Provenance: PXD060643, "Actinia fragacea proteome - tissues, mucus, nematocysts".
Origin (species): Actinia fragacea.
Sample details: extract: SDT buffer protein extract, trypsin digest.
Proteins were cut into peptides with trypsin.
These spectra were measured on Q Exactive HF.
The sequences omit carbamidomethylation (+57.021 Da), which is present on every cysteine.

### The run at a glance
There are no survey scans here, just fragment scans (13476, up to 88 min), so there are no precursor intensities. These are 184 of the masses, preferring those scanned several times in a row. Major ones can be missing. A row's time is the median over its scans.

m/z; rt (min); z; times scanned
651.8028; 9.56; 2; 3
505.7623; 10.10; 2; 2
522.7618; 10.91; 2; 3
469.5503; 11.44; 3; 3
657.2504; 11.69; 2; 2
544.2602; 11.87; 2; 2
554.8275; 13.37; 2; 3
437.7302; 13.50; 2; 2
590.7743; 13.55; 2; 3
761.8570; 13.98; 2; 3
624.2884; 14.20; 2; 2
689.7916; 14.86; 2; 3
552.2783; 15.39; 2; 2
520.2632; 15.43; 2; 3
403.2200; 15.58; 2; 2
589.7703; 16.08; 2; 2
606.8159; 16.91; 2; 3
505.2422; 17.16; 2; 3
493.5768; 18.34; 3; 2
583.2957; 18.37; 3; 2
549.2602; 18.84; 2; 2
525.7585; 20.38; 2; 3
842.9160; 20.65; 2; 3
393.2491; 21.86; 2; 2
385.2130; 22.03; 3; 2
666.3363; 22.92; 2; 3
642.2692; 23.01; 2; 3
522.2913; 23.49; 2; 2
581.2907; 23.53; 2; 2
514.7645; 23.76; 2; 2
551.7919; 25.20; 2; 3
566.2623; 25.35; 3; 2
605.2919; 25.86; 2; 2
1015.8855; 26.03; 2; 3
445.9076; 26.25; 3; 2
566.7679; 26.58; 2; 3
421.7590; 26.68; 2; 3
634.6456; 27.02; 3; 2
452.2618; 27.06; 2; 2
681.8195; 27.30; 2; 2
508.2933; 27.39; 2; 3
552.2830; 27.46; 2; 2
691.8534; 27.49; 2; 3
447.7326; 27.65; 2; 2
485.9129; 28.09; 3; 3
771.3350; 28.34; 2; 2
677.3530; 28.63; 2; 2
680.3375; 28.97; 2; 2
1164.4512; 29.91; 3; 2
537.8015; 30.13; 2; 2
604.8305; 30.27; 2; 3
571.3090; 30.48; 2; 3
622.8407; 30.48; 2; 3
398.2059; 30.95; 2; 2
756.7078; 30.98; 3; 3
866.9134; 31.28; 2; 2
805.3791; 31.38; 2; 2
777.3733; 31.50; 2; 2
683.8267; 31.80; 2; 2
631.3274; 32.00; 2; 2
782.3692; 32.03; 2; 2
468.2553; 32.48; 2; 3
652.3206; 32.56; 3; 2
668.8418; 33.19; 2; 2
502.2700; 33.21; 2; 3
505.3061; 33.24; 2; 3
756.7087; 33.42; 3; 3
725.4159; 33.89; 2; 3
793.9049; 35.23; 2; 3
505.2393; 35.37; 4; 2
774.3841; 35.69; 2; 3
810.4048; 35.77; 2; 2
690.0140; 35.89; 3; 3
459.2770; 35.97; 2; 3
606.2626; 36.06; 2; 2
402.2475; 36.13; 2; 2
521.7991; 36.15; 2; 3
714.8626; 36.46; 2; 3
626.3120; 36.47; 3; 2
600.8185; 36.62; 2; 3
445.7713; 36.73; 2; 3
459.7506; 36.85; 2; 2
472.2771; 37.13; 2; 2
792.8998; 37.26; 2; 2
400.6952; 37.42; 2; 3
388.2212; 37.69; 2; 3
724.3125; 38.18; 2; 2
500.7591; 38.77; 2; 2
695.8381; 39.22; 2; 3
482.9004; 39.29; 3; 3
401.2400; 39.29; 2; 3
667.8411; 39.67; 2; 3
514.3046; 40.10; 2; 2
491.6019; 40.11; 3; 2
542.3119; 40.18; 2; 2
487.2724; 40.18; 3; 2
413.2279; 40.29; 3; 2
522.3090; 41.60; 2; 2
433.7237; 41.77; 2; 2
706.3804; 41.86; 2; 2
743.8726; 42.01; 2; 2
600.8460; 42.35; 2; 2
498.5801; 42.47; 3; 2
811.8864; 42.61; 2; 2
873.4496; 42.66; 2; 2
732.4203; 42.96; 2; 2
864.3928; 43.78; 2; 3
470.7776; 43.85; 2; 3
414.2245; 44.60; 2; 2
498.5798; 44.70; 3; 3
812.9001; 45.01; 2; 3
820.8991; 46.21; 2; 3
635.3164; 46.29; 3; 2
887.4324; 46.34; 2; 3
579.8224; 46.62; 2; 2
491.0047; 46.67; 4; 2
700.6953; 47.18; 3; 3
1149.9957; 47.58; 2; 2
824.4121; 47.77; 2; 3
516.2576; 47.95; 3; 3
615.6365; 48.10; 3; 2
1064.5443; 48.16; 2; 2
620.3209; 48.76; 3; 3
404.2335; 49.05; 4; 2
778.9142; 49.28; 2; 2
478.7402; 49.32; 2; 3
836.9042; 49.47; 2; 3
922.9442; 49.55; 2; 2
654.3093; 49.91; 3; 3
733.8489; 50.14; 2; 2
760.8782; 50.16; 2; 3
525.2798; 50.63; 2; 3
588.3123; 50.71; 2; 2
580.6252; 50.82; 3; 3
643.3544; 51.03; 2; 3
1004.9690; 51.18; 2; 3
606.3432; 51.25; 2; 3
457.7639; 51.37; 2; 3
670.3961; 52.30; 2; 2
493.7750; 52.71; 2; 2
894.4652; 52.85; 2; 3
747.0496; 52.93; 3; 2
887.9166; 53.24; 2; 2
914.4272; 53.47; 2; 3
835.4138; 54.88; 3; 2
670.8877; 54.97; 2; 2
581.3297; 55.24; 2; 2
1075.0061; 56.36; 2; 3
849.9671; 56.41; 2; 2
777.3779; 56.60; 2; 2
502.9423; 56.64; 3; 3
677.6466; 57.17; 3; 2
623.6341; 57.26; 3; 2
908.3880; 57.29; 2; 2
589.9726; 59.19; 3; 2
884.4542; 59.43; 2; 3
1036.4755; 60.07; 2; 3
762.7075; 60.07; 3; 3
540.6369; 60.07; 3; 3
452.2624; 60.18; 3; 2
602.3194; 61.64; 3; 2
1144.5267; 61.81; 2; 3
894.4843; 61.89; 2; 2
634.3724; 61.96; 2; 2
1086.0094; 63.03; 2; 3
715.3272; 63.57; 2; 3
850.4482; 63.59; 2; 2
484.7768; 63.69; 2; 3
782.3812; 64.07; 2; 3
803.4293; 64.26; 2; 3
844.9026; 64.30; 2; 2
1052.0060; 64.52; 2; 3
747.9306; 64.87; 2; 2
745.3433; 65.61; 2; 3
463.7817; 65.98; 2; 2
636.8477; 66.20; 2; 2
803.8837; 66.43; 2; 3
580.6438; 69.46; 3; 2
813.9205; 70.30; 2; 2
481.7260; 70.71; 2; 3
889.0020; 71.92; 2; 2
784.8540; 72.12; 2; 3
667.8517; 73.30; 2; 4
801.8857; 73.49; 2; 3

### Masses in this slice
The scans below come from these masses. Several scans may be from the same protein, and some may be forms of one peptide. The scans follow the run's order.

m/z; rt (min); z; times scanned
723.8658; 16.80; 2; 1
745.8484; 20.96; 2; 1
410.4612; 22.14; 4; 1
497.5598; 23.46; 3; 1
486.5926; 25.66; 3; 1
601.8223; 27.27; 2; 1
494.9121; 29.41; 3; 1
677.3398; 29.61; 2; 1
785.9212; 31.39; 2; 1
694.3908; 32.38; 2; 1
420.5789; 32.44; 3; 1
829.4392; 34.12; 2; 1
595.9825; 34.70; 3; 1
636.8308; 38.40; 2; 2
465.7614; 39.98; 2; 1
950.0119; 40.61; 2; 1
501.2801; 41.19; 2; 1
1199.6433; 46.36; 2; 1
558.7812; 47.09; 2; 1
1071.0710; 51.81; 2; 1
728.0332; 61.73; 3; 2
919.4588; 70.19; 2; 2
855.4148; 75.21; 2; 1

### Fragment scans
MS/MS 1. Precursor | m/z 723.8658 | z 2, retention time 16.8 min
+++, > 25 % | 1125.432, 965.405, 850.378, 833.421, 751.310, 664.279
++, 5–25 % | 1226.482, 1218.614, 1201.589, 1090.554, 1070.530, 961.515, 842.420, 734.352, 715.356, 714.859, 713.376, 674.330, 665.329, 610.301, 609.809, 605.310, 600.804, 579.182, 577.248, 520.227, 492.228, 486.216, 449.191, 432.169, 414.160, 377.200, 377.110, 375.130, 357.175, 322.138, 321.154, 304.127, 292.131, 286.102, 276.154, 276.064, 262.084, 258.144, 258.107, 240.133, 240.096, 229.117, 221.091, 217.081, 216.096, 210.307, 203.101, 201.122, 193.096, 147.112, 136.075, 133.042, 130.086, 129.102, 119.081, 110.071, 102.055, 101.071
Identified fragments:
- y7+, 833.421
- y1-H2O+, 129.102
- y10-H2O++, 600.804
- y9+, 1090.554
- a2+, 201.122
- y8+, 961.515
- y1+, 147.112
- y6+, 734.352
- y11++, 674.330
- b2+, 229.117
- immonium Q, 101.071
- y3+, 377.200
- y5+, 605.310
- b3+, 357.175
- y10-NH3+, 1201.589
- y10+, 1218.614
- y10++, 609.809
- b4+, 486.216
- immonium E, 102.055
- precursor-NH3++, 715.356
- y2-H2O+, 258.144
- y4+, 492.228
- y1-NH3+, 130.086
- precursor-H2O++, 714.859
- y11-H2O++, 665.329
- b6+, 713.376
- y2+, 276.154
- b9+, 1070.530
- b7+, 842.420
Peptide candidates: {"VEQEKVELDTEK": 0.90}
Source protein: Rootletin-like isoform X2 (LOC116290534, A0A6P8HLA1, Actinia tenebrosa)

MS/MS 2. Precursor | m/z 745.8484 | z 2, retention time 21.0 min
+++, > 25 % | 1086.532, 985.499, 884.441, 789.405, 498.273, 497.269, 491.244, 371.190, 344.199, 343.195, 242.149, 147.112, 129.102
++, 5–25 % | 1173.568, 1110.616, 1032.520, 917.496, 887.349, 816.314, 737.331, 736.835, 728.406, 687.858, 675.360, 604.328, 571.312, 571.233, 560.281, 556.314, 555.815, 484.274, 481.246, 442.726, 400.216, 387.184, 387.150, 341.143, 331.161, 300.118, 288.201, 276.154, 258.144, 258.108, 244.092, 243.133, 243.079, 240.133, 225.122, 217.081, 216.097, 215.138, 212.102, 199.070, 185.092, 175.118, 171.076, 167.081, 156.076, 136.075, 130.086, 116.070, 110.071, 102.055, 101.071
Identified fragments:
- y1-H2O+, 129.102
- y1+, 147.112
- y4+, 491.244
- y7+, 789.405
- immonium E, 102.055
- y2-H2O+, 258.144
- internal SDK, 331.161
- y1-NH3+, 130.086
- y6+, 675.360
- precursor-NH3++, 737.331
- y10++, 560.281
- y2+, 276.154
- immonium Q, 101.071
- y9+, 1032.520
- y3-NH3+, 387.184
- y5+, 604.328
- internal AISQ, 400.216
- precursor-H2O++, 736.835
- b2+, 243.079
- b8+, 887.349
- y8+, 917.496
- b7+, 816.314
Peptide candidates: {"[Gln->pyro-Glu]-QMESDKNAISQEK": 0.90}
Source protein: Rootletin-like isoform X2 (LOC116290534, A0A6P8HLA1, Actinia tenebrosa)

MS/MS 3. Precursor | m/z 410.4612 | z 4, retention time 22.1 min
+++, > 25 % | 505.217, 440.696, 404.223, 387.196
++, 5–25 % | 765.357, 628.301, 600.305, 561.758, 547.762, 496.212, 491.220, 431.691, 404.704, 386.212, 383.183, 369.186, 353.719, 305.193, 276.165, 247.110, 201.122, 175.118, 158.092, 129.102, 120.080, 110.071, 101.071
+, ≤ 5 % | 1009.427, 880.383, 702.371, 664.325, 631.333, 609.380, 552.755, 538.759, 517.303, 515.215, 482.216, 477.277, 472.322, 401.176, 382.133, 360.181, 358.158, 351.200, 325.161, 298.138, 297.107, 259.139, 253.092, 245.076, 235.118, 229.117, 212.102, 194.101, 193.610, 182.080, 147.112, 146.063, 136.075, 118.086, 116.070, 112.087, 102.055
Identified fragments:
- b8++, 505.217
- b7++, 440.696
- y3+, 404.223
- y3-NH3+, 387.196
- y2+, 276.165
- immonium H, 110.071
- b9++, 561.758
- y1+, 175.118
- b5+, 628.301
- b6++, 383.183
- y3-H2O+, 386.212
- y1-NH3+, 158.092
- b7-H2O++, 431.691
- b8-H2O++, 496.212
- immonium Q, 101.071
- a5+, 600.305
- b6+, 765.357
- internal HD, 253.092
- y4+, 517.303
- y2-NH3+, 259.139
- b8+, 1009.427
- b9-H2O++, 552.755
- y3-NH3++, 194.101
- b7+, 880.383
- a1+, 102.055
- internal DEL, 358.158
- b4+, 515.215
- y3-H2O++, 193.610
- internal HDE, 382.133
- internal DE, 245.076
- b3+, 401.176
- immonium R-NH3, 112.087
Peptide candidates: {"ERDNLHDELIQTR": 0.99}
Source protein: Rootletin-like isoform X2 (LOC116290534, A0A6P8HLA1, Actinia tenebrosa)

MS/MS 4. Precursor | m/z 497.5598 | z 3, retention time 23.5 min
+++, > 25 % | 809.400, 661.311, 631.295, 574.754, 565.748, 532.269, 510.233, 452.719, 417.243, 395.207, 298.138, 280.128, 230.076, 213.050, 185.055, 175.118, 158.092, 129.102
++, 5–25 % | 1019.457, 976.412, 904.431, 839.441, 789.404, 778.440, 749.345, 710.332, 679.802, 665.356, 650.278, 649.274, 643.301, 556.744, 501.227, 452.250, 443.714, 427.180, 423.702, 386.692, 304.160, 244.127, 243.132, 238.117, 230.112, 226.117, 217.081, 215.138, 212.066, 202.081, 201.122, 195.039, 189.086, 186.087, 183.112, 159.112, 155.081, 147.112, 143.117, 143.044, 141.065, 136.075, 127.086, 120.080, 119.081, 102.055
Identified fragments:
- y5+, 661.311
- b2+, 230.076
- y9-H2O++, 565.748
- y8++, 510.233
- y4+, 532.269
- y1+, 175.118
- y3+, 417.243
- y9++, 574.754
- y7++, 452.719
- y10++, 631.295
- y6++, 395.207
- y1-NH3+, 158.092
- b2-NH3+, 213.050
- y6+, 789.404
- internal LE-CO, 215.138
- b2-H2O+, 212.066
- y2+, 304.160
- immonium E, 102.055
- y8+, 1019.457
- a2+, 202.081
- y5-H2O+, 643.301
- y7+, 904.431
- internal LE, 243.132
- y8-H2O++, 501.227
- y11-NH3++, 679.802
- internal DK, 244.127
- y7-H2O++, 443.714
- y6-NH3++, 386.692
Peptide candidates: {"DNLEDDKEDLER": 0.99}
Source protein: Rootletin-like isoform X2 (LOC116290534, A0A6P8HLA1, Actinia tenebrosa)

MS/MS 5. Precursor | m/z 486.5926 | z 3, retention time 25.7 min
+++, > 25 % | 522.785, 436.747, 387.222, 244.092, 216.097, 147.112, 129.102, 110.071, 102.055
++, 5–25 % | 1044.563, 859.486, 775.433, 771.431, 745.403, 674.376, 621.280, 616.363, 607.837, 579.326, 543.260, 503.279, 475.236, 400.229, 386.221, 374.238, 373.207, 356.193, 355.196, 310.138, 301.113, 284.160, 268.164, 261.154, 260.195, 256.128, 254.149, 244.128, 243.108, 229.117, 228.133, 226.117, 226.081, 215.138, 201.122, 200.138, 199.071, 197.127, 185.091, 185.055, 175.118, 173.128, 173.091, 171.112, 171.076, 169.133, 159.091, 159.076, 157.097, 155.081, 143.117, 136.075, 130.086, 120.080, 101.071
Identified fragments:
- y1-H2O+, 129.102
- y1+, 147.112
- y9++, 522.785
- a2+, 216.097
- immonium E, 102.055
- b2+, 244.092
- y2-NH3+, 244.128
- y1-NH3+, 130.086
- y5+, 616.363
- y11++, 607.837
- b2-H2O+, 226.081
- y4+, 503.279
- internal GLG, 228.133
- y3+, 374.238
- y2+, 261.154
- immonium Q, 101.071
- y10++, 579.326
- y7+, 859.486
- y9+, 1044.563
- internal GLGQ, 356.193
- b3+, 301.113
Peptide candidates: {"NEGLGQDKLELNK": 0.99}
Source protein: Rootletin-like isoform X2 (LOC116290534, A0A6P8HLA1, Actinia tenebrosa)

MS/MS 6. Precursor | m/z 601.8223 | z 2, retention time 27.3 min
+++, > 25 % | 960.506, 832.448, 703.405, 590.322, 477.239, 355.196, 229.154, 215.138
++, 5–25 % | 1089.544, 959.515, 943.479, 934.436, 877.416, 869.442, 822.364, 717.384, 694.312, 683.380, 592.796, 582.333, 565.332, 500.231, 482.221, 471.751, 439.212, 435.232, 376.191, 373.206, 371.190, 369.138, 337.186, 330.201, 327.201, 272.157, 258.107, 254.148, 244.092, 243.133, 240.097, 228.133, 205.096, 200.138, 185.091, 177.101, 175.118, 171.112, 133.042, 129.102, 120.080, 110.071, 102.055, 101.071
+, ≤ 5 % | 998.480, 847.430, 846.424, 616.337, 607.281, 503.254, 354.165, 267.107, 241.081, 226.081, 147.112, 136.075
Identified fragments:
- y4+, 477.239
- y5+, 590.322
- y8+, 960.506
- y6+, 703.405
- y7+, 832.448
- a2+, 215.138
- b2+, 243.133
- immonium Q, 101.071
- y8-H2O++, 471.751
- internal EQ, 258.107
- y3+, 376.191
- b3+, 371.190
- y1+, 175.118
- internal EQ-H2O, 240.097
- immonium E, 102.055
- y8-NH3+, 943.479
- b4+, 500.231
- y9+, 1089.544
- b4-H2O+, 482.221
- b3-NH3+, 354.165
Peptide candidates: {"LEQELITSNR": 0.99}
Source protein: Rootletin-like isoform X2 (LOC116290534, A0A6P8HLA1, Actinia tenebrosa)

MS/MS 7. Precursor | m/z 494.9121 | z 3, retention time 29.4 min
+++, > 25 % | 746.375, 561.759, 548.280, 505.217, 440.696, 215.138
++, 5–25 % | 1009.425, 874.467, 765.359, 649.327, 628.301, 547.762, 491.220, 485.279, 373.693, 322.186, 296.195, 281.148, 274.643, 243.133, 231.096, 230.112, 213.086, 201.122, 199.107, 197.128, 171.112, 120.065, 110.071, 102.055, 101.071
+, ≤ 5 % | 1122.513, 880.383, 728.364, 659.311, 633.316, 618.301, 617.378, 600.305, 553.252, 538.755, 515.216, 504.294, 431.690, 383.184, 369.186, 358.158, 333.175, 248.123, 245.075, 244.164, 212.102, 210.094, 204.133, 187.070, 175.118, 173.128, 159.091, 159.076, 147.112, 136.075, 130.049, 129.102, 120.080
Compared with scan 3, this peptide measures about 156.10 Da lighter. The peaks in common include scan 3's b5+, b6+, b6++, b7+, b7++, b8+, b8++ and b9++. Moved by the same mass: scan 3's y2+ to 120.065 (y1+ here), y3+ to 248.123 (y2+ here).
Identified fragments:
- b8++, 505.217
- b9++, 561.759
- b7++, 440.696
- internal EL-CO, 215.138
- y1+, 120.065
- internal EL, 243.133
- immonium Q, 101.071
- a1+, 102.055
- y2-NH3+, 231.096
- b5+, 628.301
- immonium H, 110.071
- y2-H2O+, 230.112
- b8+, 1009.425
- b6+, 765.359
- b6++, 383.184
- b9+, 1122.513
- internal DEL, 358.158
- b7-H2O++, 431.690
- a5+, 600.305
- b7+, 880.383
- internal DE, 245.075
- b4+, 515.216
- b10++, 618.301
- y2+, 248.123
Peptide candidates: {"ERDNLHDELIQT": 0.99}
Source protein: Rootletin-like isoform X2 (LOC116290534, A0A6P8HLA1, Actinia tenebrosa)

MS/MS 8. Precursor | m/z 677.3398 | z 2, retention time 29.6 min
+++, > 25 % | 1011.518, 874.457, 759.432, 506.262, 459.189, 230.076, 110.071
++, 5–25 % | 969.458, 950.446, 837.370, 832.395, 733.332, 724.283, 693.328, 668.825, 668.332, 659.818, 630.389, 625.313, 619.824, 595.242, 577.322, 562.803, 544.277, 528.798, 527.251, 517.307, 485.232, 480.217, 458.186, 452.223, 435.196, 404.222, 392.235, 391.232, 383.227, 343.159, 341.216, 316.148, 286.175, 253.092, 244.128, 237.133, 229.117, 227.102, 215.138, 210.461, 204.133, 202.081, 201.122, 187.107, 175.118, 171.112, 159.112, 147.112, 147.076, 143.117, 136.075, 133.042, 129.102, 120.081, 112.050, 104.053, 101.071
Compared with scan 3, the neutral mass is about 285.15 Da lighter. The peaks in common include that scan's y1+, y3+ and y4+. Moved by the same mass: that scan's b5+ to 343.159 (b3+ here), b6+ to 480.217 (b4+ here), b7+ to 595.242 (b5+ here), b8+ to 724.283 (b6+ here).
Identified fragments:
- y7+, 874.457
- y8++, 506.262
- immonium H, 110.071
- b2+, 230.076
- y8+, 1011.518
- y6+, 759.432
- y5+, 630.389
- precursor-NH3++, 668.825
- y3+, 404.222
- y1+, 175.118
- y4+, 517.307
- b4+, 480.217
- y9++, 562.803
- b3+, 343.159
- b5+, 595.242
- internal HD, 253.092
- a4+, 452.223
- y10++, 619.824
- b6+, 724.283
- b7+, 837.370
- precursor-H2O++, 668.332
- a2+, 202.081
- b8+, 950.446
- immonium Q, 101.071
Peptide candidates: {"DNLHDELIQTR": 0.99}
Source protein: Rootletin-like isoform X2 (LOC116290534, A0A6P8HLA1, Actinia tenebrosa)

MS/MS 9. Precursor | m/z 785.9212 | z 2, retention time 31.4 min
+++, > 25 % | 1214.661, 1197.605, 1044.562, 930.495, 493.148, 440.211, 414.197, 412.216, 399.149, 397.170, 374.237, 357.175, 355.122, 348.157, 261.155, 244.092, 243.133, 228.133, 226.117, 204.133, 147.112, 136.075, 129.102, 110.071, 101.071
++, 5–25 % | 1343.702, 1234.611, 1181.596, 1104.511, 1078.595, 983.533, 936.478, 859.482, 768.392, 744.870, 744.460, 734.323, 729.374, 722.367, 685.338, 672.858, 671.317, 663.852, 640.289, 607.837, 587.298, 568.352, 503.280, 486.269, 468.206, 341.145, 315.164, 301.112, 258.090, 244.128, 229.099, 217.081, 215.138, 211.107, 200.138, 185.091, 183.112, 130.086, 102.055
Against scan 5, the neutral mass is about 113.07 Da heavier. Shared peaks include scan 5's y1+, y2+, y3+, y4+, y7+, y9+ and y11++.
Identified fragments:
- y1-H2O+, 129.102
- y9+, 1044.562
- y1+, 147.112
- y2+, 261.155
- b2+, 228.133
- b4+, 414.197
- b11+, 1197.605
- b4-NH3+, 397.170
- immonium Q, 101.071
- y3+, 374.237
- y11+, 1214.661
- b3+, 357.175
- immonium E, 102.055
- y13++, 729.374
- y2-NH3+, 244.128
- internal NEG, 301.112
- y11++, 607.837
- y1-NH3+, 130.086
- a2+, 200.138
- y4+, 503.280
- y7+, 859.482
- y12+, 1343.702
- y6+, 744.460
- b2-NH3+, 211.107
Peptide candidates: {"LNEGLGQDKLELNK": 0.90}
Source protein: Rootletin-like isoform X2 (LOC116290534, A0A6P8HLA1, Actinia tenebrosa)

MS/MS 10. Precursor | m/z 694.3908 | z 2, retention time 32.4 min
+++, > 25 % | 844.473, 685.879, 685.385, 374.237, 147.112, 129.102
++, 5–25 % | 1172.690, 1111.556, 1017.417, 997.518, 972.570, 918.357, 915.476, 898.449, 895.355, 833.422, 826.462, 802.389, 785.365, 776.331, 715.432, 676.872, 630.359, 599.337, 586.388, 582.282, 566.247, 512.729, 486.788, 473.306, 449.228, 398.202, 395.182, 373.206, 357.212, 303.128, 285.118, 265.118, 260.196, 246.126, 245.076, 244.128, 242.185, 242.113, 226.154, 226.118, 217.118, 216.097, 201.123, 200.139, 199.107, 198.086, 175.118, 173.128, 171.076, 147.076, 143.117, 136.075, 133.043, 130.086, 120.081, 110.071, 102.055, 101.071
Identified fragments:
- precursor-NH3++, 685.879
- y1-H2O+, 129.102
- precursor-H2O++, 685.385
- y1+, 147.112
- y7+, 844.473
- y3+, 374.237
- y2+, 260.196
- b2+, 216.097
- y8+, 972.570
- y1-NH3+, 130.086
- y10+, 1172.690
- y4+, 473.306
- b10-NH3+, 1111.556
- a1+, 101.071
- y6+, 715.432
- b8-NH3+, 898.449
- b2-H2O+, 198.086
- b9-NH3+, 997.518
- b3-H2O+, 285.118
- y3-NH3+, 357.212
- b8+, 915.476
- y8++, 486.788
- internal SL, 201.123
- b4-H2O+, 398.202
- internal SL-CO, 173.128
- immonium E, 102.055
- y5+, 586.388
- y11++, 630.359
- b7-NH3+, 785.365
- b7+, 802.389
- b3+, 303.128
- y2-H2O+, 242.185
- y7-H2O+, 826.462
Peptide candidates: {"QSSLKEEIVNLK": 0.99}
Source protein: Rootletin-like isoform X2 (LOC116290534, A0A6P8HLA1, Actinia tenebrosa)

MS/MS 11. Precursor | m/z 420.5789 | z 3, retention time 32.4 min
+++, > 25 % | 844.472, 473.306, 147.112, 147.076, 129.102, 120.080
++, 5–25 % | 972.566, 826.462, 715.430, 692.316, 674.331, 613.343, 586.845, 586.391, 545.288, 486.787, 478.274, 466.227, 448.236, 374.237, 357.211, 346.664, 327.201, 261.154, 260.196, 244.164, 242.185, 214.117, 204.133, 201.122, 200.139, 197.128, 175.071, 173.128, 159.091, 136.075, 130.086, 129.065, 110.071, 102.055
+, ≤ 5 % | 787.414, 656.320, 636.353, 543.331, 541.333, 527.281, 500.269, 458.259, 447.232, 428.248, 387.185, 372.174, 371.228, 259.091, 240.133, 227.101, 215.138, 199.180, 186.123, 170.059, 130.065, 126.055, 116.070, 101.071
Compared with scan 10, this peptide measures about 128.05 Da lighter. Recurring here: scan 10's y2+, y3+, y4+, y5+, y6+, y7+, y8+ and y8++. Moved by the same mass: scan 10's b3+ to 175.071 (b2+ here), b7+ to 674.331 (b6+ here), b8+ to 787.414 (b7+ here).
Identified fragments:
- y1-H2O+, 129.102
- y4+, 473.306
- a2+, 147.076
- y1+, 147.112
- y7+, 844.472
- y3+, 374.237
- immonium E, 102.055
- y8++, 486.787
- y2+, 260.196
- b6+, 674.331
- b2+, 175.071
- internal SL-CO, 173.128
- y1-NH3+, 130.086
- internal VN, 214.117
- y5+, 586.391
- y6+, 715.430
- y2-H2O+, 242.185
- internal SL, 201.122
- internal IVN, 327.201
- y3-NH3+, 357.211
- y7-H2O+, 826.462
- y8+, 972.566
- y10++, 586.845
- y8-NH3++, 478.274
- b5+, 545.288
- internal EEI, 372.174
- internal LKEE, 500.269
- internal EE, 259.091
- internal LKE, 371.228
- internal KEE, 387.185
- b5-H2O+, 527.281
- b7+, 787.414
- y9++, 543.331
- b6-H2O+, 656.320
- internal SLKE, 458.259
- internal VN-CO, 186.123
Peptide candidates: {"SSLKEEIVNLK": 0.99}
Source protein: Rootletin-like isoform X2 (LOC116290534, A0A6P8HLA1, Actinia tenebrosa)

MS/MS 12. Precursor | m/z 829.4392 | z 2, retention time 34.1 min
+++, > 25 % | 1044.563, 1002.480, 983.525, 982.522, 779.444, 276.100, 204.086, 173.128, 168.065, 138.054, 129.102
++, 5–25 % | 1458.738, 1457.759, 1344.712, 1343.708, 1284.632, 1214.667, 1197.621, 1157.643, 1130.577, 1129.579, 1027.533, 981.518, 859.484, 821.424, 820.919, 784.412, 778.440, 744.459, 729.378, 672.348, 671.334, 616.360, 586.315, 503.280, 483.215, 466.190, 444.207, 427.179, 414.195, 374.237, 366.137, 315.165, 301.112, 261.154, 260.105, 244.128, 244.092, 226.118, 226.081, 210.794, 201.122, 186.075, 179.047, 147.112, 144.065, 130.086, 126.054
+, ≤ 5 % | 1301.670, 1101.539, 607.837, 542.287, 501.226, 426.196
Relative to scan 9, the neutral mass is about 87.04 Da heavier. Recurring here: scan 9's y4+, y6+, y7+, y9+, y11+, y11++, y12+ and y13++. Moved by the same mass: scan 9's b2+ to 315.165 (b3+ here), b3+ to 444.207 (b4+ here), b4+ to 501.226 (b5+ here), b11+ to 1284.632 (b12+ here).
Identified fragments:
- a2+, 173.128
- y1-H2O+, 129.102
- y9+, 1044.563
- y2+, 261.154
- y11+, 1214.667
- b2+, 201.122
- y13++, 729.378
- y3+, 374.237
- y1+, 147.112
- internal NEG, 301.112
- b3+, 315.165
- y4+, 503.280
- b12+, 1284.632
- precursor-NH3++ isotope, 821.424
- y13+, 1457.759
- y10+, 1157.643
- y6+, 744.459
- y7+, 859.484
- b7+, 671.334
- y2-NH3+, 244.128
- precursor-NH3++, 820.919
- internal LNEG, 414.195
- y12+ isotope, 1344.712
- y9-NH3+, 1027.533
- b5-H2O+, 483.215
- y5+, 616.360
- y1-NH3+, 130.086
- b4+, 444.207
- b4-NH3+, 427.179
- y12+, 1343.708
- y11++, 607.837
- b4-H2O+, 426.196
- b5+, 501.226
Peptide candidates: {"SLNEGLGQDKLELNK": 0.99}
Source protein: Rootletin-like isoform X2 (LOC116290534, A0A6P8HLA1, Actinia tenebrosa)

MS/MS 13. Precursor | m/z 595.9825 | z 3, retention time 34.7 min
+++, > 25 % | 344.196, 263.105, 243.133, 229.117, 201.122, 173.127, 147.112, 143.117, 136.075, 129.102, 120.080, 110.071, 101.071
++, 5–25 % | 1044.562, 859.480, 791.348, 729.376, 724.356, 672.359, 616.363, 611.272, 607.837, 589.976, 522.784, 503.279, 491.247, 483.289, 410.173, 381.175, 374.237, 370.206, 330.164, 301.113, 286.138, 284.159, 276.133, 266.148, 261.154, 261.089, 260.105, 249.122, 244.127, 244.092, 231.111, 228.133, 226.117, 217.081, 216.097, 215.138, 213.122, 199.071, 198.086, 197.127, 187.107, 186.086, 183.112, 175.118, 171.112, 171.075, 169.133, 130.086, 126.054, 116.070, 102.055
Against scan 12, the neutral mass is about 128.06 Da heavier. The peaks in common include that scan's y2+, y3+, y4+, y5+, y7+, y9+, y11++ and y13++.
Identified fragments:
- y1-H2O+, 129.102
- y1+, 147.112
- a1+, 101.071
- y1-NH3+, 130.086
- y11++, 607.837
- precursor-H2O+++, 589.976
- y2+, 261.154
- y9+, 1044.562
- immonium E, 102.055
- b6-H2O+, 611.272
- y9++, 522.784
- b2+, 216.097
- internal GLG, 228.133
- y5+, 616.363
- b2-NH3+, 199.071
- internal NEG, 301.113
- y2-NH3+, 244.127
- y4+, 503.279
- y12++, 672.359
- y7+, 859.480
- b2-H2O+, 198.086
- b7-H2O+, 724.356
- y3+, 374.237
- y13++, 729.376
Peptide candidates: {"QSLNEGLGQDKLELNK": 0.99}
Source protein: Rootletin-like isoform X2 (LOC116290534, A0A6P8HLA1, Actinia tenebrosa)

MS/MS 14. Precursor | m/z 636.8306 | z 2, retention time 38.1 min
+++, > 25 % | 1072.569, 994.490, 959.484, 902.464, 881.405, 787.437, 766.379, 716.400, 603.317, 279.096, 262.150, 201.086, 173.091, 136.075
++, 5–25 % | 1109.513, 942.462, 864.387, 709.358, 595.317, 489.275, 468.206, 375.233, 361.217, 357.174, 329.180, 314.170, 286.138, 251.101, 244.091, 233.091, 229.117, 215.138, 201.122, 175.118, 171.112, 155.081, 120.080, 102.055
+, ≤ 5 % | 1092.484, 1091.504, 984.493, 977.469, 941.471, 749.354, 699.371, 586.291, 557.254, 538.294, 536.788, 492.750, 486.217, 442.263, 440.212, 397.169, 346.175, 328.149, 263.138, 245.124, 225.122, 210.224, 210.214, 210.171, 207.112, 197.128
Identified fragments:
- y9+, 959.484
- b2+, 201.086
- y7+, 787.437
- y5+, 603.317
- y10+, 1072.569
- y6+, 716.400
- a2+, 173.091
- y8+, 902.464
- y2+, 262.150
- internal LGD, 286.138
- y1+, 175.118
- y4+, 489.275
- y3+, 361.217
- internal LGDA, 357.174
- immonium E, 102.055
- b3+, 314.170
- internal GDA, 244.091
- y9-NH3+, 942.462
- b5-H2O+, 468.206
- internal LG, 171.112
- b6+, 557.254
- y5-NH3+, 586.291
- y2-NH3+, 245.124
- y10++, 536.788
- b5+, 486.217
- y9-H2O+, 941.471
- y6-NH3+, 699.371
Peptide candidates: {"AELGDALNQVSR": 0.99}
Source protein: Rootletin-like isoform X2 (LOC116290534, A0A6P8HLA1, Actinia tenebrosa)

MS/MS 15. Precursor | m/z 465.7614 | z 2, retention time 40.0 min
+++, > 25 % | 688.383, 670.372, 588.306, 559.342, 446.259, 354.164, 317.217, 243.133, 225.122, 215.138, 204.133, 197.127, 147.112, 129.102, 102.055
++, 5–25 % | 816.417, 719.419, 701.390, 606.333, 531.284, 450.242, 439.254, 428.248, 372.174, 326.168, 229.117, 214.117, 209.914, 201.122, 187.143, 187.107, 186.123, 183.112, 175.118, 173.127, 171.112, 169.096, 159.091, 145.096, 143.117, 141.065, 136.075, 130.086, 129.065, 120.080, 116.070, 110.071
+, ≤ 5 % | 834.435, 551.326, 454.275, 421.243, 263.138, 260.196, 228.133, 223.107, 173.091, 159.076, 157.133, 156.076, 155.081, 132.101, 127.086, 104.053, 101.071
Identified fragments:
- y2+, 204.133
- a2+, 215.138
- y3+, 317.217
- a1+, 102.055
- y6+, 688.383
- y4+, 446.259
- b2-H2O+, 225.122
- y1-H2O+, 129.102
- y5+, 559.342
- b2+, 243.133
- b3-H2O+, 354.164
- y1+, 147.112
- y6-H2O+, 670.372
- b3+, 372.174
- y4-H2O+, 428.248
- y2-H2O+, 186.123
- internal IG, 171.112
- y1-NH3+, 130.086
- internal IG-CO, 143.117
- y2-NH3+, 187.107
Peptide candidates: {"ELELEIGK": 0.99}
Source protein: Rootletin-like isoform X2 (LOC116290534, A0A6P8HLA1, Actinia tenebrosa)

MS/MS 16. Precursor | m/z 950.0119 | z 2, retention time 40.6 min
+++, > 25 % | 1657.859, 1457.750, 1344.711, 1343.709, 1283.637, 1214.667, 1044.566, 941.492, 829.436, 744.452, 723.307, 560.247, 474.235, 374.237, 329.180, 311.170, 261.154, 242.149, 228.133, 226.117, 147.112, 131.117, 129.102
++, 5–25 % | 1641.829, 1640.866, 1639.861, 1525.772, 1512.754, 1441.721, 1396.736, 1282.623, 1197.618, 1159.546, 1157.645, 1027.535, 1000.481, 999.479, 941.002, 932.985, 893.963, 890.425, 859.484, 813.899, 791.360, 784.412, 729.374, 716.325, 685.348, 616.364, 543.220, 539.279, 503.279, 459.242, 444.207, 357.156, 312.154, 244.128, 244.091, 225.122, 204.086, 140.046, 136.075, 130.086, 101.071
Against scan 13, this peptide measures about 113.08 Da heavier. Shared peaks include scan 13's y1+, y2+, y3+, y4+, y5+, y7+, y9+ and y13++. Shifted by that mass: that scan's b2+ to 329.180 (b3+ here).
Identified fragments:
- b2+, 242.149
- y9+, 1044.566
- b3+, 329.180
- y11+, 1214.667
- y2+, 261.154
- b3-H2O+, 311.170
- y15++, 829.436
- y15+, 1657.859
- y3+, 374.237
- y13+, 1457.750
- y1-H2O+, 129.102
- internal LN, 228.133
- y6+, 744.452
- y12+ isotope, 1344.711
- y12+, 1343.709
- y1+, 147.112
- precursor-NH3++, 941.492
- y4+, 503.279
- b2-NH3+, 225.122
- y10+, 1157.645
- y2-NH3+, 244.128
- internal SLNE, 444.207
- immonium Q, 101.071
- y5+, 616.364
- b14+, 1525.772
- b5-NH3+, 539.279
- y1-NH3+, 130.086
- b13+, 1396.736
- y15-H2O+ isotope, 1640.866
- internal NE, 244.091
- y7+, 859.484
- y13++, 729.374
- b3-NH3+, 312.154
- precursor-H2O++, 941.002
- y15-H2O+, 1639.861
- y9-NH3+, 1027.535
- b6+, 685.348
Peptide candidates: {"LQSLNEGLGQDKLELNK": 0.99}
Source protein: Rootletin-like isoform X2 (LOC116290534, A0A6P8HLA1, Actinia tenebrosa)

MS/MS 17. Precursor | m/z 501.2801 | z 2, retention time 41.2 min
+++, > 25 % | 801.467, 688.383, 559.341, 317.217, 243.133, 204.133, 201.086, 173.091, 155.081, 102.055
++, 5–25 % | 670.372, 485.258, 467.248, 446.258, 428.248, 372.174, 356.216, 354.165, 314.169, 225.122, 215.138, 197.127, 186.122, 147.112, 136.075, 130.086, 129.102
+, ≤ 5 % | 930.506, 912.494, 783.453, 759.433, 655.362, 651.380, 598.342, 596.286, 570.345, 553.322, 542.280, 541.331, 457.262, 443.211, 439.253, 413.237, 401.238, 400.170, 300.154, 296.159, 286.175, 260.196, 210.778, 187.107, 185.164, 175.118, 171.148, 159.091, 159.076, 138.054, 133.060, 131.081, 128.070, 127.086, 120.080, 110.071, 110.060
Compared with scan 15, this peptide measures about 71.04 Da heavier. Recurring here: scan 15's y1+, y2+, y3+, y4+, y5+ and y6+. Shifted by that mass: scan 15's b2+ to 314.169 (b3+ here), b3+ to 443.211 (b4+ here).
Identified fragments:
- a2+, 173.091
- b2+, 201.086
- y7+, 801.467
- y5+, 559.341
- y3+, 317.217
- y6+, 688.383
- internal EL, 243.133
- y2+, 204.133
- immonium E, 102.055
- internal ELEL, 485.258
- internal EL-CO, 215.138
- y4+, 446.258
- internal ELE, 372.174
- internal LEL, 356.216
- y6-H2O+, 670.372
- y1-H2O+, 129.102
- y1+, 147.112
- internal ELE-H2O, 354.165
- y4-H2O+, 428.248
- internal EL-H2O, 225.122
- y2-H2O+, 186.122
- b3+, 314.169
- y1-NH3+, 130.086
- y8+, 930.506
- y8-H2O+, 912.494
- internal LEIG, 413.237
- b4+, 443.211
- y7++, 401.238
- a3+, 286.175
- y5-H2O+, 541.331
- y7-H2O+, 783.453
- internal EIG, 300.154
- y2-NH3+, 187.107
- b3-H2O+, 296.159
Peptide candidates: {"AELELEIGK": 0.99}
Source protein: Rootletin-like isoform X2 (LOC116290534, A0A6P8HLA1, Actinia tenebrosa)

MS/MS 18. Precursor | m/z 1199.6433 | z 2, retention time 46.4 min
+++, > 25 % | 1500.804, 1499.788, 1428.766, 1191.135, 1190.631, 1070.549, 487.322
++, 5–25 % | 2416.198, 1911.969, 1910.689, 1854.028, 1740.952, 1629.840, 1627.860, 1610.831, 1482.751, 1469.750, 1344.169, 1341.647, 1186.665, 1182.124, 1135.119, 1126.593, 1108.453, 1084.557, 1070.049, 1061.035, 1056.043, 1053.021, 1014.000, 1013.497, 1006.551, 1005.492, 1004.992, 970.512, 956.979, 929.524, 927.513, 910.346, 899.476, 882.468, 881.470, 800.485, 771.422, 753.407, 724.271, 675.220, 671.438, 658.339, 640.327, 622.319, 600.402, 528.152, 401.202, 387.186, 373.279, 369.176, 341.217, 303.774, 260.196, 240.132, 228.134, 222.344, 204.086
Identified fragments:
- precursor-NH3++, 1191.135
- precursor-H2O++, 1190.631
- y4+, 487.322
- y12+, 1428.766
- y13+ isotope, 1500.804
- y13+, 1499.788
- b19++ isotope, 1070.549
- b7+, 771.422
- y14+, 1627.860
- y15+, 1740.952
- b8+, 899.476
- y14-NH3+, 1610.831
- b19++, 1070.049
- b6-H2O+, 640.327
- b17+, 1911.969
- b20++, 1126.593
- y3+, 373.279
- y18++, 1006.551
- b7-H2O+, 753.407
- b18-NH3++ isotope, 1005.492
- b18++ isotope, 1014.000
- b19-H2O++, 1061.035
- b2-H2O+, 240.132
- b6+, 658.339
- b12+, 1341.647
- y8+, 929.524
- y10+, 1186.665
- b10+, 1084.557
- internal IN, 228.134
- y6+, 671.438
- internal INI, 341.217
- y16+, 1854.028
- y16++, 927.513
- b18++, 1013.497
- y2+, 260.196
- y7+, 800.485
- b18-NH3++, 1004.992
- b3+, 387.186
- y5+, 600.402
- b9+, 970.512
- y20++, 1135.119
- b3-H2O+, 369.176
- b13+, 1469.750
- internal ESAL, 401.202
- b8-H2O+, 881.470
Peptide candidates: {"EKESALLQANQEKEEAINILK": 0.99}
Source protein: Rootletin-like isoform X2 (LOC116290534, A0A6P8HLA1, Actinia tenebrosa)

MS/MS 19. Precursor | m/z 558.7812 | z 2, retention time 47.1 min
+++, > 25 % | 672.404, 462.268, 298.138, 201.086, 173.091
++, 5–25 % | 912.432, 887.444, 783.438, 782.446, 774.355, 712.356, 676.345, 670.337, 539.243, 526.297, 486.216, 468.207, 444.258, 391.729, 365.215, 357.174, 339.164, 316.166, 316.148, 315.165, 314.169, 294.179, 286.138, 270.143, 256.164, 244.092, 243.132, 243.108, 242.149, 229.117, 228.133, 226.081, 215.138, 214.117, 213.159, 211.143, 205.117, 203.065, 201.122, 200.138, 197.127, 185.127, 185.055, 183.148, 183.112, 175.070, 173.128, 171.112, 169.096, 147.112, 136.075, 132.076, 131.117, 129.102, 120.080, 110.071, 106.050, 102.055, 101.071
Compared with scan 14, this peptide measures about 156.10 Da lighter. Shared peaks include that scan's b2+, b3+ and b5+. Moved by the same mass: scan 14's y2+ to 106.050 (y1+ here), y3+ to 205.117 (y2+ here).
Identified fragments:
- b2+, 201.086
- a2+, 173.091
- immonium Q, 101.071
- b3+, 314.169
- b7+, 670.337
- b5-H2O+, 468.207
- y2+, 205.117
- y1+, 106.050
- immonium E, 102.055
- y3-H2O+, 315.165
- y3-NH3+, 316.148
- b5+, 486.216
- b9+, 912.432
- b6-H2O+, 539.243
Peptide candidates: {"AELGDALNQVS": 0.99}
Source protein: Rootletin-like isoform X2 (LOC116290534, A0A6P8HLA1, Actinia tenebrosa)

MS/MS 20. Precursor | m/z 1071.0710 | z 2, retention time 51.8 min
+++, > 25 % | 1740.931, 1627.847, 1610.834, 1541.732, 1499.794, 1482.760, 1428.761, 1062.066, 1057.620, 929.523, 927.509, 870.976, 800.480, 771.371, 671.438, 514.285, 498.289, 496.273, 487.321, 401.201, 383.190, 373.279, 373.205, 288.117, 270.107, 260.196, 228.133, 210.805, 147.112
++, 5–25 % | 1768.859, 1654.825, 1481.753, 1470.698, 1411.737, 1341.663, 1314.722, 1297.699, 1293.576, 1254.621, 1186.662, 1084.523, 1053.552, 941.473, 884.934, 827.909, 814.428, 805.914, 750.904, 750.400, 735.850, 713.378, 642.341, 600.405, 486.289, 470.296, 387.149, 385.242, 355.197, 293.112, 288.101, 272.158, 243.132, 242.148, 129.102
Relative to scan 18, the neutral mass is about 257.14 Da lighter. The peaks in common include scan 18's y7+, y8+, y10+, y12+, y13+, y14+, y15+ and y16++. Shifted by that mass: that scan's b6+ to 401.201 (b4+ here), b7+ to 514.285 (b5+ here), b8+ to 642.341 (b6+ here), b9+ to 713.378 (b7+ here), b12+ to 1084.523 (b10+ here).
Identified fragments:
- y13+, 1499.794
- b3+, 288.117
- b4+, 401.201
- y12+, 1428.761
- precursor-H2O++, 1062.066
- y4+, 487.321
- y2+, 260.196
- y14+, 1627.847
- y15++, 870.976
- b5+, 514.285
- b14++, 771.371
- b4-H2O+, 383.190
- b5-H2O+, 496.273
- y6+, 671.438
- a4+, 373.205
- y14-NH3+, 1610.834
- y16++, 927.509
- y15+, 1740.931
- y1+, 147.112
- internal IN, 228.133
- y3+, 373.279
- b3-H2O+, 270.107
- y9+, 1057.620
- y7+, 800.480
- y13-NH3+, 1482.760
- y8+, 929.523
- b14+, 1541.732
- y10+, 1186.662
- b6+, 642.341
- y14++, 814.428
- a5+, 486.289
- y14-NH3++, 805.914
- b7+, 713.378
- y5+, 600.405
- y1-H2O+, 129.102
- internal SALL, 385.242
- y11+, 1314.722
- b17++, 941.473
- b13+, 1470.698
- b13++, 735.850
- b15++, 827.909
- b12+, 1341.663
- b15+, 1654.825
- b10+, 1084.523
- b16++, 884.934
- y12-NH3+, 1411.737
- internal LQ, 242.148
- y11-NH3+, 1297.699
- b16+, 1768.859
- y13++ isotope, 750.904
- internal SAL, 272.158
- y4-NH3+, 470.296
- y13++, 750.400
Peptide candidates: {"ESALLQANQEKEEAINILK": 0.99}
Source protein: Rootletin-like isoform X2 (LOC116290534, A0A6P8HLA1, Actinia tenebrosa)

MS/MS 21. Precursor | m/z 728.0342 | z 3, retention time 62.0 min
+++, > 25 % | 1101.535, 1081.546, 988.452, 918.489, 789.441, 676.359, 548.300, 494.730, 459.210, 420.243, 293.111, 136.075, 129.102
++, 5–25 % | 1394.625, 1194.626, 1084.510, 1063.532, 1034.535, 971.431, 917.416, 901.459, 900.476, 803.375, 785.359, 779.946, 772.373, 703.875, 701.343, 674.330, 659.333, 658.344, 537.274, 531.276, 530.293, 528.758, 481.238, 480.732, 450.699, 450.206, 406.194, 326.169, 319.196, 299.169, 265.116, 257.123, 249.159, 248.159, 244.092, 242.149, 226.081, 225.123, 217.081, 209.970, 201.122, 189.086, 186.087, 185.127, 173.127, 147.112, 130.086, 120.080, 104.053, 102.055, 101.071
Identified fragments:
- y9+, 1081.546
- immonium Y, 136.075
- y7+, 789.441
- y8+, 918.489
- b9+, 988.452
- y6+, 676.359
- y1-H2O+, 129.102
- y5+, 548.300
- y4+, 420.243
- b9++, 494.730
- b8++, 459.210
- internal YE, 293.111
- b10+, 1101.535
- y3+, 319.196
- b8+, 917.416
- internal SL, 201.122
- b7+, 803.375
- y2+, 248.159
- y6-NH3+, 659.333
- y1+, 147.112
- y10+, 1194.626
- immonium E, 102.055
- b6+, 674.330
- b9-NH3+, 971.431
- b2+, 217.081
- internal SL-CO, 173.127
- y8-H2O+, 900.476
- immonium Q, 101.071
- internal YE-CO, 265.116
- y6-H2O+, 658.344
- y8-NH3+, 901.459
- y9-H2O+, 1063.532
- b8-NH3++, 450.699
- internal EN, 244.092
- y5-NH3+, 531.276
- y1-NH3+, 130.086
- b8-H2O++, 450.206
- internal LQ, 242.149
- internal NA, 186.087
- b10-NH3+, 1084.510
- internal LYE, 406.194
- a2+, 189.086
- internal NAL, 299.169
- b7-H2O+, 785.359
- internal QQ, 257.123
- y5-H2O+, 530.293
- internal EN-H2O, 226.081
- internal AL, 185.127
Peptide candidates: {"SEKESLENALYELQQTATK": 0.99}
Source protein: Rootletin-like isoform X2 (LOC116290534, A0A6P8HLA1, Actinia tenebrosa)

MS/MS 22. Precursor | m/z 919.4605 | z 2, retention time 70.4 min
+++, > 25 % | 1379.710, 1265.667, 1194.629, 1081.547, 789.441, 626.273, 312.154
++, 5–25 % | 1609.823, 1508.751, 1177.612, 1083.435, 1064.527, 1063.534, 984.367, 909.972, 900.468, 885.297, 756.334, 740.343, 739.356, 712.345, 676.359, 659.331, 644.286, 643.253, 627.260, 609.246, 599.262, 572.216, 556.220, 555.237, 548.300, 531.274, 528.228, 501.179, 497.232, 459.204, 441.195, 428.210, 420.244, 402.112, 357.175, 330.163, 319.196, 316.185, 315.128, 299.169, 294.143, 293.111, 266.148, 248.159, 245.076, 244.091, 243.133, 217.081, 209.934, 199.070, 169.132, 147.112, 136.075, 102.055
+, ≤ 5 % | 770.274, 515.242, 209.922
Against scan 21, this peptide measures about 344.17 Da lighter. Shared peaks include that scan's y2+, y3+, y4+, y5+, y6+, y7+, y9+ and y10+. Shifted by that mass: scan 21's b6+ to 330.163 (b3+ here), b7+ to 459.204 (b4+ here), b9+ to 644.286 (b6+ here).
Identified fragments:
- y9+, 1081.547
- y10+, 1194.629
- b6-H2O+, 626.273
- y12+, 1379.710
- y11+, 1265.667
- y7+, 789.441
- b3-H2O+, 312.154
- y4+, 420.244
- y6+, 676.359
- b2-H2O+, 199.070
- y13+, 1508.751
- y5+, 548.300
- b6-NH3+, 627.260
- internal LE, 243.133
- b5-NH3+, 556.220
- b6+, 644.286
- b2+, 217.081
- y3+, 319.196
- y2+, 248.159
- b3+, 330.163
- y6-NH3+, 659.331
- y1+, 147.112
- a1+, 102.055
- internal EN, 244.091
- y9-NH3+, 1064.527
- internal ENA, 315.128
- internal LENA, 428.210
- b4-H2O+, 441.195
- y9-H2O+, 1063.534
- y8-H2O+, 900.468
- y5-NH3+, 531.274
- b7-H2O+, 739.356
- immonium Y, 136.075
- internal LEN, 357.175
- b4+, 459.204
- internal YE, 293.111
- b7-NH3+, 740.343
- b5-H2O+, 555.237
- internal NAL, 299.169
- y10-NH3+, 1177.612
Peptide candidates: {"ESLENALYELQQTATK": 0.99}
Source protein: Rootletin-like isoform X2 (LOC116290534, A0A6P8HLA1, Actinia tenebrosa)

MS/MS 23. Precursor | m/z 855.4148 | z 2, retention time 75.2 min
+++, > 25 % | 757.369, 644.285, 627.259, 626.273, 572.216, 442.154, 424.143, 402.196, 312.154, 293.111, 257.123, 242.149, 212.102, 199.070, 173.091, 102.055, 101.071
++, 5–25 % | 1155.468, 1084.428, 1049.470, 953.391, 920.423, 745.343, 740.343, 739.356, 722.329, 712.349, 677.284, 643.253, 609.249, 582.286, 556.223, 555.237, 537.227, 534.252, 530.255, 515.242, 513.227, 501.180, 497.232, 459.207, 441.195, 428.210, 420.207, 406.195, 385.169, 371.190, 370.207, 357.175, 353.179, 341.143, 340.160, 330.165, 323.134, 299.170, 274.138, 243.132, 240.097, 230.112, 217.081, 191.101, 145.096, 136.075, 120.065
Relative to scan 22, this peptide measures about 128.09 Da lighter. Recurring here: scan 22's b2+, b3+, b4+ and b6+. Moved by the same mass: scan 22's y2+ to 120.065 (y1+ here), y3+ to 191.101 (y2+ here), y5+ to 420.207 (y4+ here).
Identified fragments:
- b6-H2O+, 626.273
- y2-H2O+, 173.091
- b3-H2O+, 312.154
- internal QQ, 257.123
- internal QT-H2O, 212.102
- internal LQ, 242.149
- b6-NH3+, 627.259
- b6+, 644.285
- y4-H2O+, 402.196
- internal YE, 293.111
- a1+, 102.055
- b7+, 757.369
- b2-H2O+, 199.070
- immonium Q, 101.071
- b9+, 1049.470
- y2+, 191.101
- y1+, 120.065
- internal QT, 230.112
- b5-H2O+, 555.237
- y3-H2O+, 274.138
- internal LE, 243.132
- internal LQQ, 370.207
- immonium Y, 136.075
- y4+, 420.207
- internal LYE, 406.195
- b7-H2O+, 739.356
- b7-NH3+, 740.343
- internal LENA, 428.210
- internal ELQ-H2O, 353.179
- y5-H2O+, 530.255
- b3+, 330.165
- b2+, 217.081
- b5-NH3+, 556.223
- b4+, 459.207
- internal YELQ, 534.252
- internal NAL, 299.170
- internal ELQ, 371.190
- b4-H2O+, 441.195
- internal LEN, 357.175
Peptide candidates: {"ESLENALYELQQTAT": 0.99}
Source protein: Rootletin-like isoform X2 (LOC116290534, A0A6P8HLA1, Actinia tenebrosa)

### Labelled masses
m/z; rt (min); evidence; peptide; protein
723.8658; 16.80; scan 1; VEQEKVELDTEK; Rootletin-like isoform X2 (A0A6P8HLA1)
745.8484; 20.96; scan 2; [Gln->pyro-Glu]-QMESDKNAISQEK; Rootletin-like isoform X2 (A0A6P8HLA1)
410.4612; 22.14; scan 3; ERDNLHDELIQTR; Rootletin-like isoform X2 (A0A6P8HLA1)
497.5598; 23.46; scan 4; DNLEDDKEDLER; Rootletin-like isoform X2 (A0A6P8HLA1)
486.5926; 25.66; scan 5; NEGLGQDKLELNK; Rootletin-like isoform X2 (A0A6P8HLA1)
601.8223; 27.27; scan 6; LEQELITSNR; Rootletin-like isoform X2 (A0A6P8HLA1)
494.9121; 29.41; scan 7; ERDNLHDELIQT; Rootletin-like isoform X2 (A0A6P8HLA1)
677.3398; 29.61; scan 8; DNLHDELIQTR; Rootletin-like isoform X2 (A0A6P8HLA1)
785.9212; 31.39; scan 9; LNEGLGQDKLELNK; Rootletin-like isoform X2 (A0A6P8HLA1)
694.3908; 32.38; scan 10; QSSLKEEIVNLK; Rootletin-like isoform X2 (A0A6P8HLA1)
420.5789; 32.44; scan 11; SSLKEEIVNLK; Rootletin-like isoform X2 (A0A6P8HLA1)
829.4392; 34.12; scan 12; SLNEGLGQDKLELNK; Rootletin-like isoform X2 (A0A6P8HLA1)
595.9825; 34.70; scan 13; QSLNEGLGQDKLELNK; Rootletin-like isoform X2 (A0A6P8HLA1)
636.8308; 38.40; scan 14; AELGDALNQVSR; Rootletin-like isoform X2 (A0A6P8HLA1)
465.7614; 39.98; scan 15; ELELEIGK; Rootletin-like isoform X2 (A0A6P8HLA1)
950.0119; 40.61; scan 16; LQSLNEGLGQDKLELNK; Rootletin-like isoform X2 (A0A6P8HLA1)
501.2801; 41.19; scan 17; AELELEIGK; Rootletin-like isoform X2 (A0A6P8HLA1)
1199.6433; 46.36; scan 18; EKESALLQANQEKEEAINILK; Rootletin-like isoform X2 (A0A6P8HLA1)
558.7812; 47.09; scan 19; AELGDALNQVS; Rootletin-like isoform X2 (A0A6P8HLA1)
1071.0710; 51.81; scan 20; ESALLQANQEKEEAINILK; Rootletin-like isoform X2 (A0A6P8HLA1)
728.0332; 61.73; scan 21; SEKESLENALYELQQTATK; Rootletin-like isoform X2 (A0A6P8HLA1)
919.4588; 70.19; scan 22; ESLENALYELQQTATK; Rootletin-like isoform X2 (A0A6P8HLA1)
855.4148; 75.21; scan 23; ESLENALYELQQTAT; Rootletin-like isoform X2 (A0A6P8HLA1)

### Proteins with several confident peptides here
- Scans 1, 2, 3, 4, 5, 6, 7, 8, 9, 10, 11, 12, 13, 14, 15, 16, 17, 18, 19, 20, 21, 22 and 23: 23 peptides of Rootletin-like isoform X2 (LOC116290534, A0A6P8HLA1, Actinia tenebrosa). These scans cover residues 670-681, 704-715, 747-755, 770-786, 790-802, 819-830, 847-856, 859-883, 933-951 and 1030-1050 of its 2150 residues.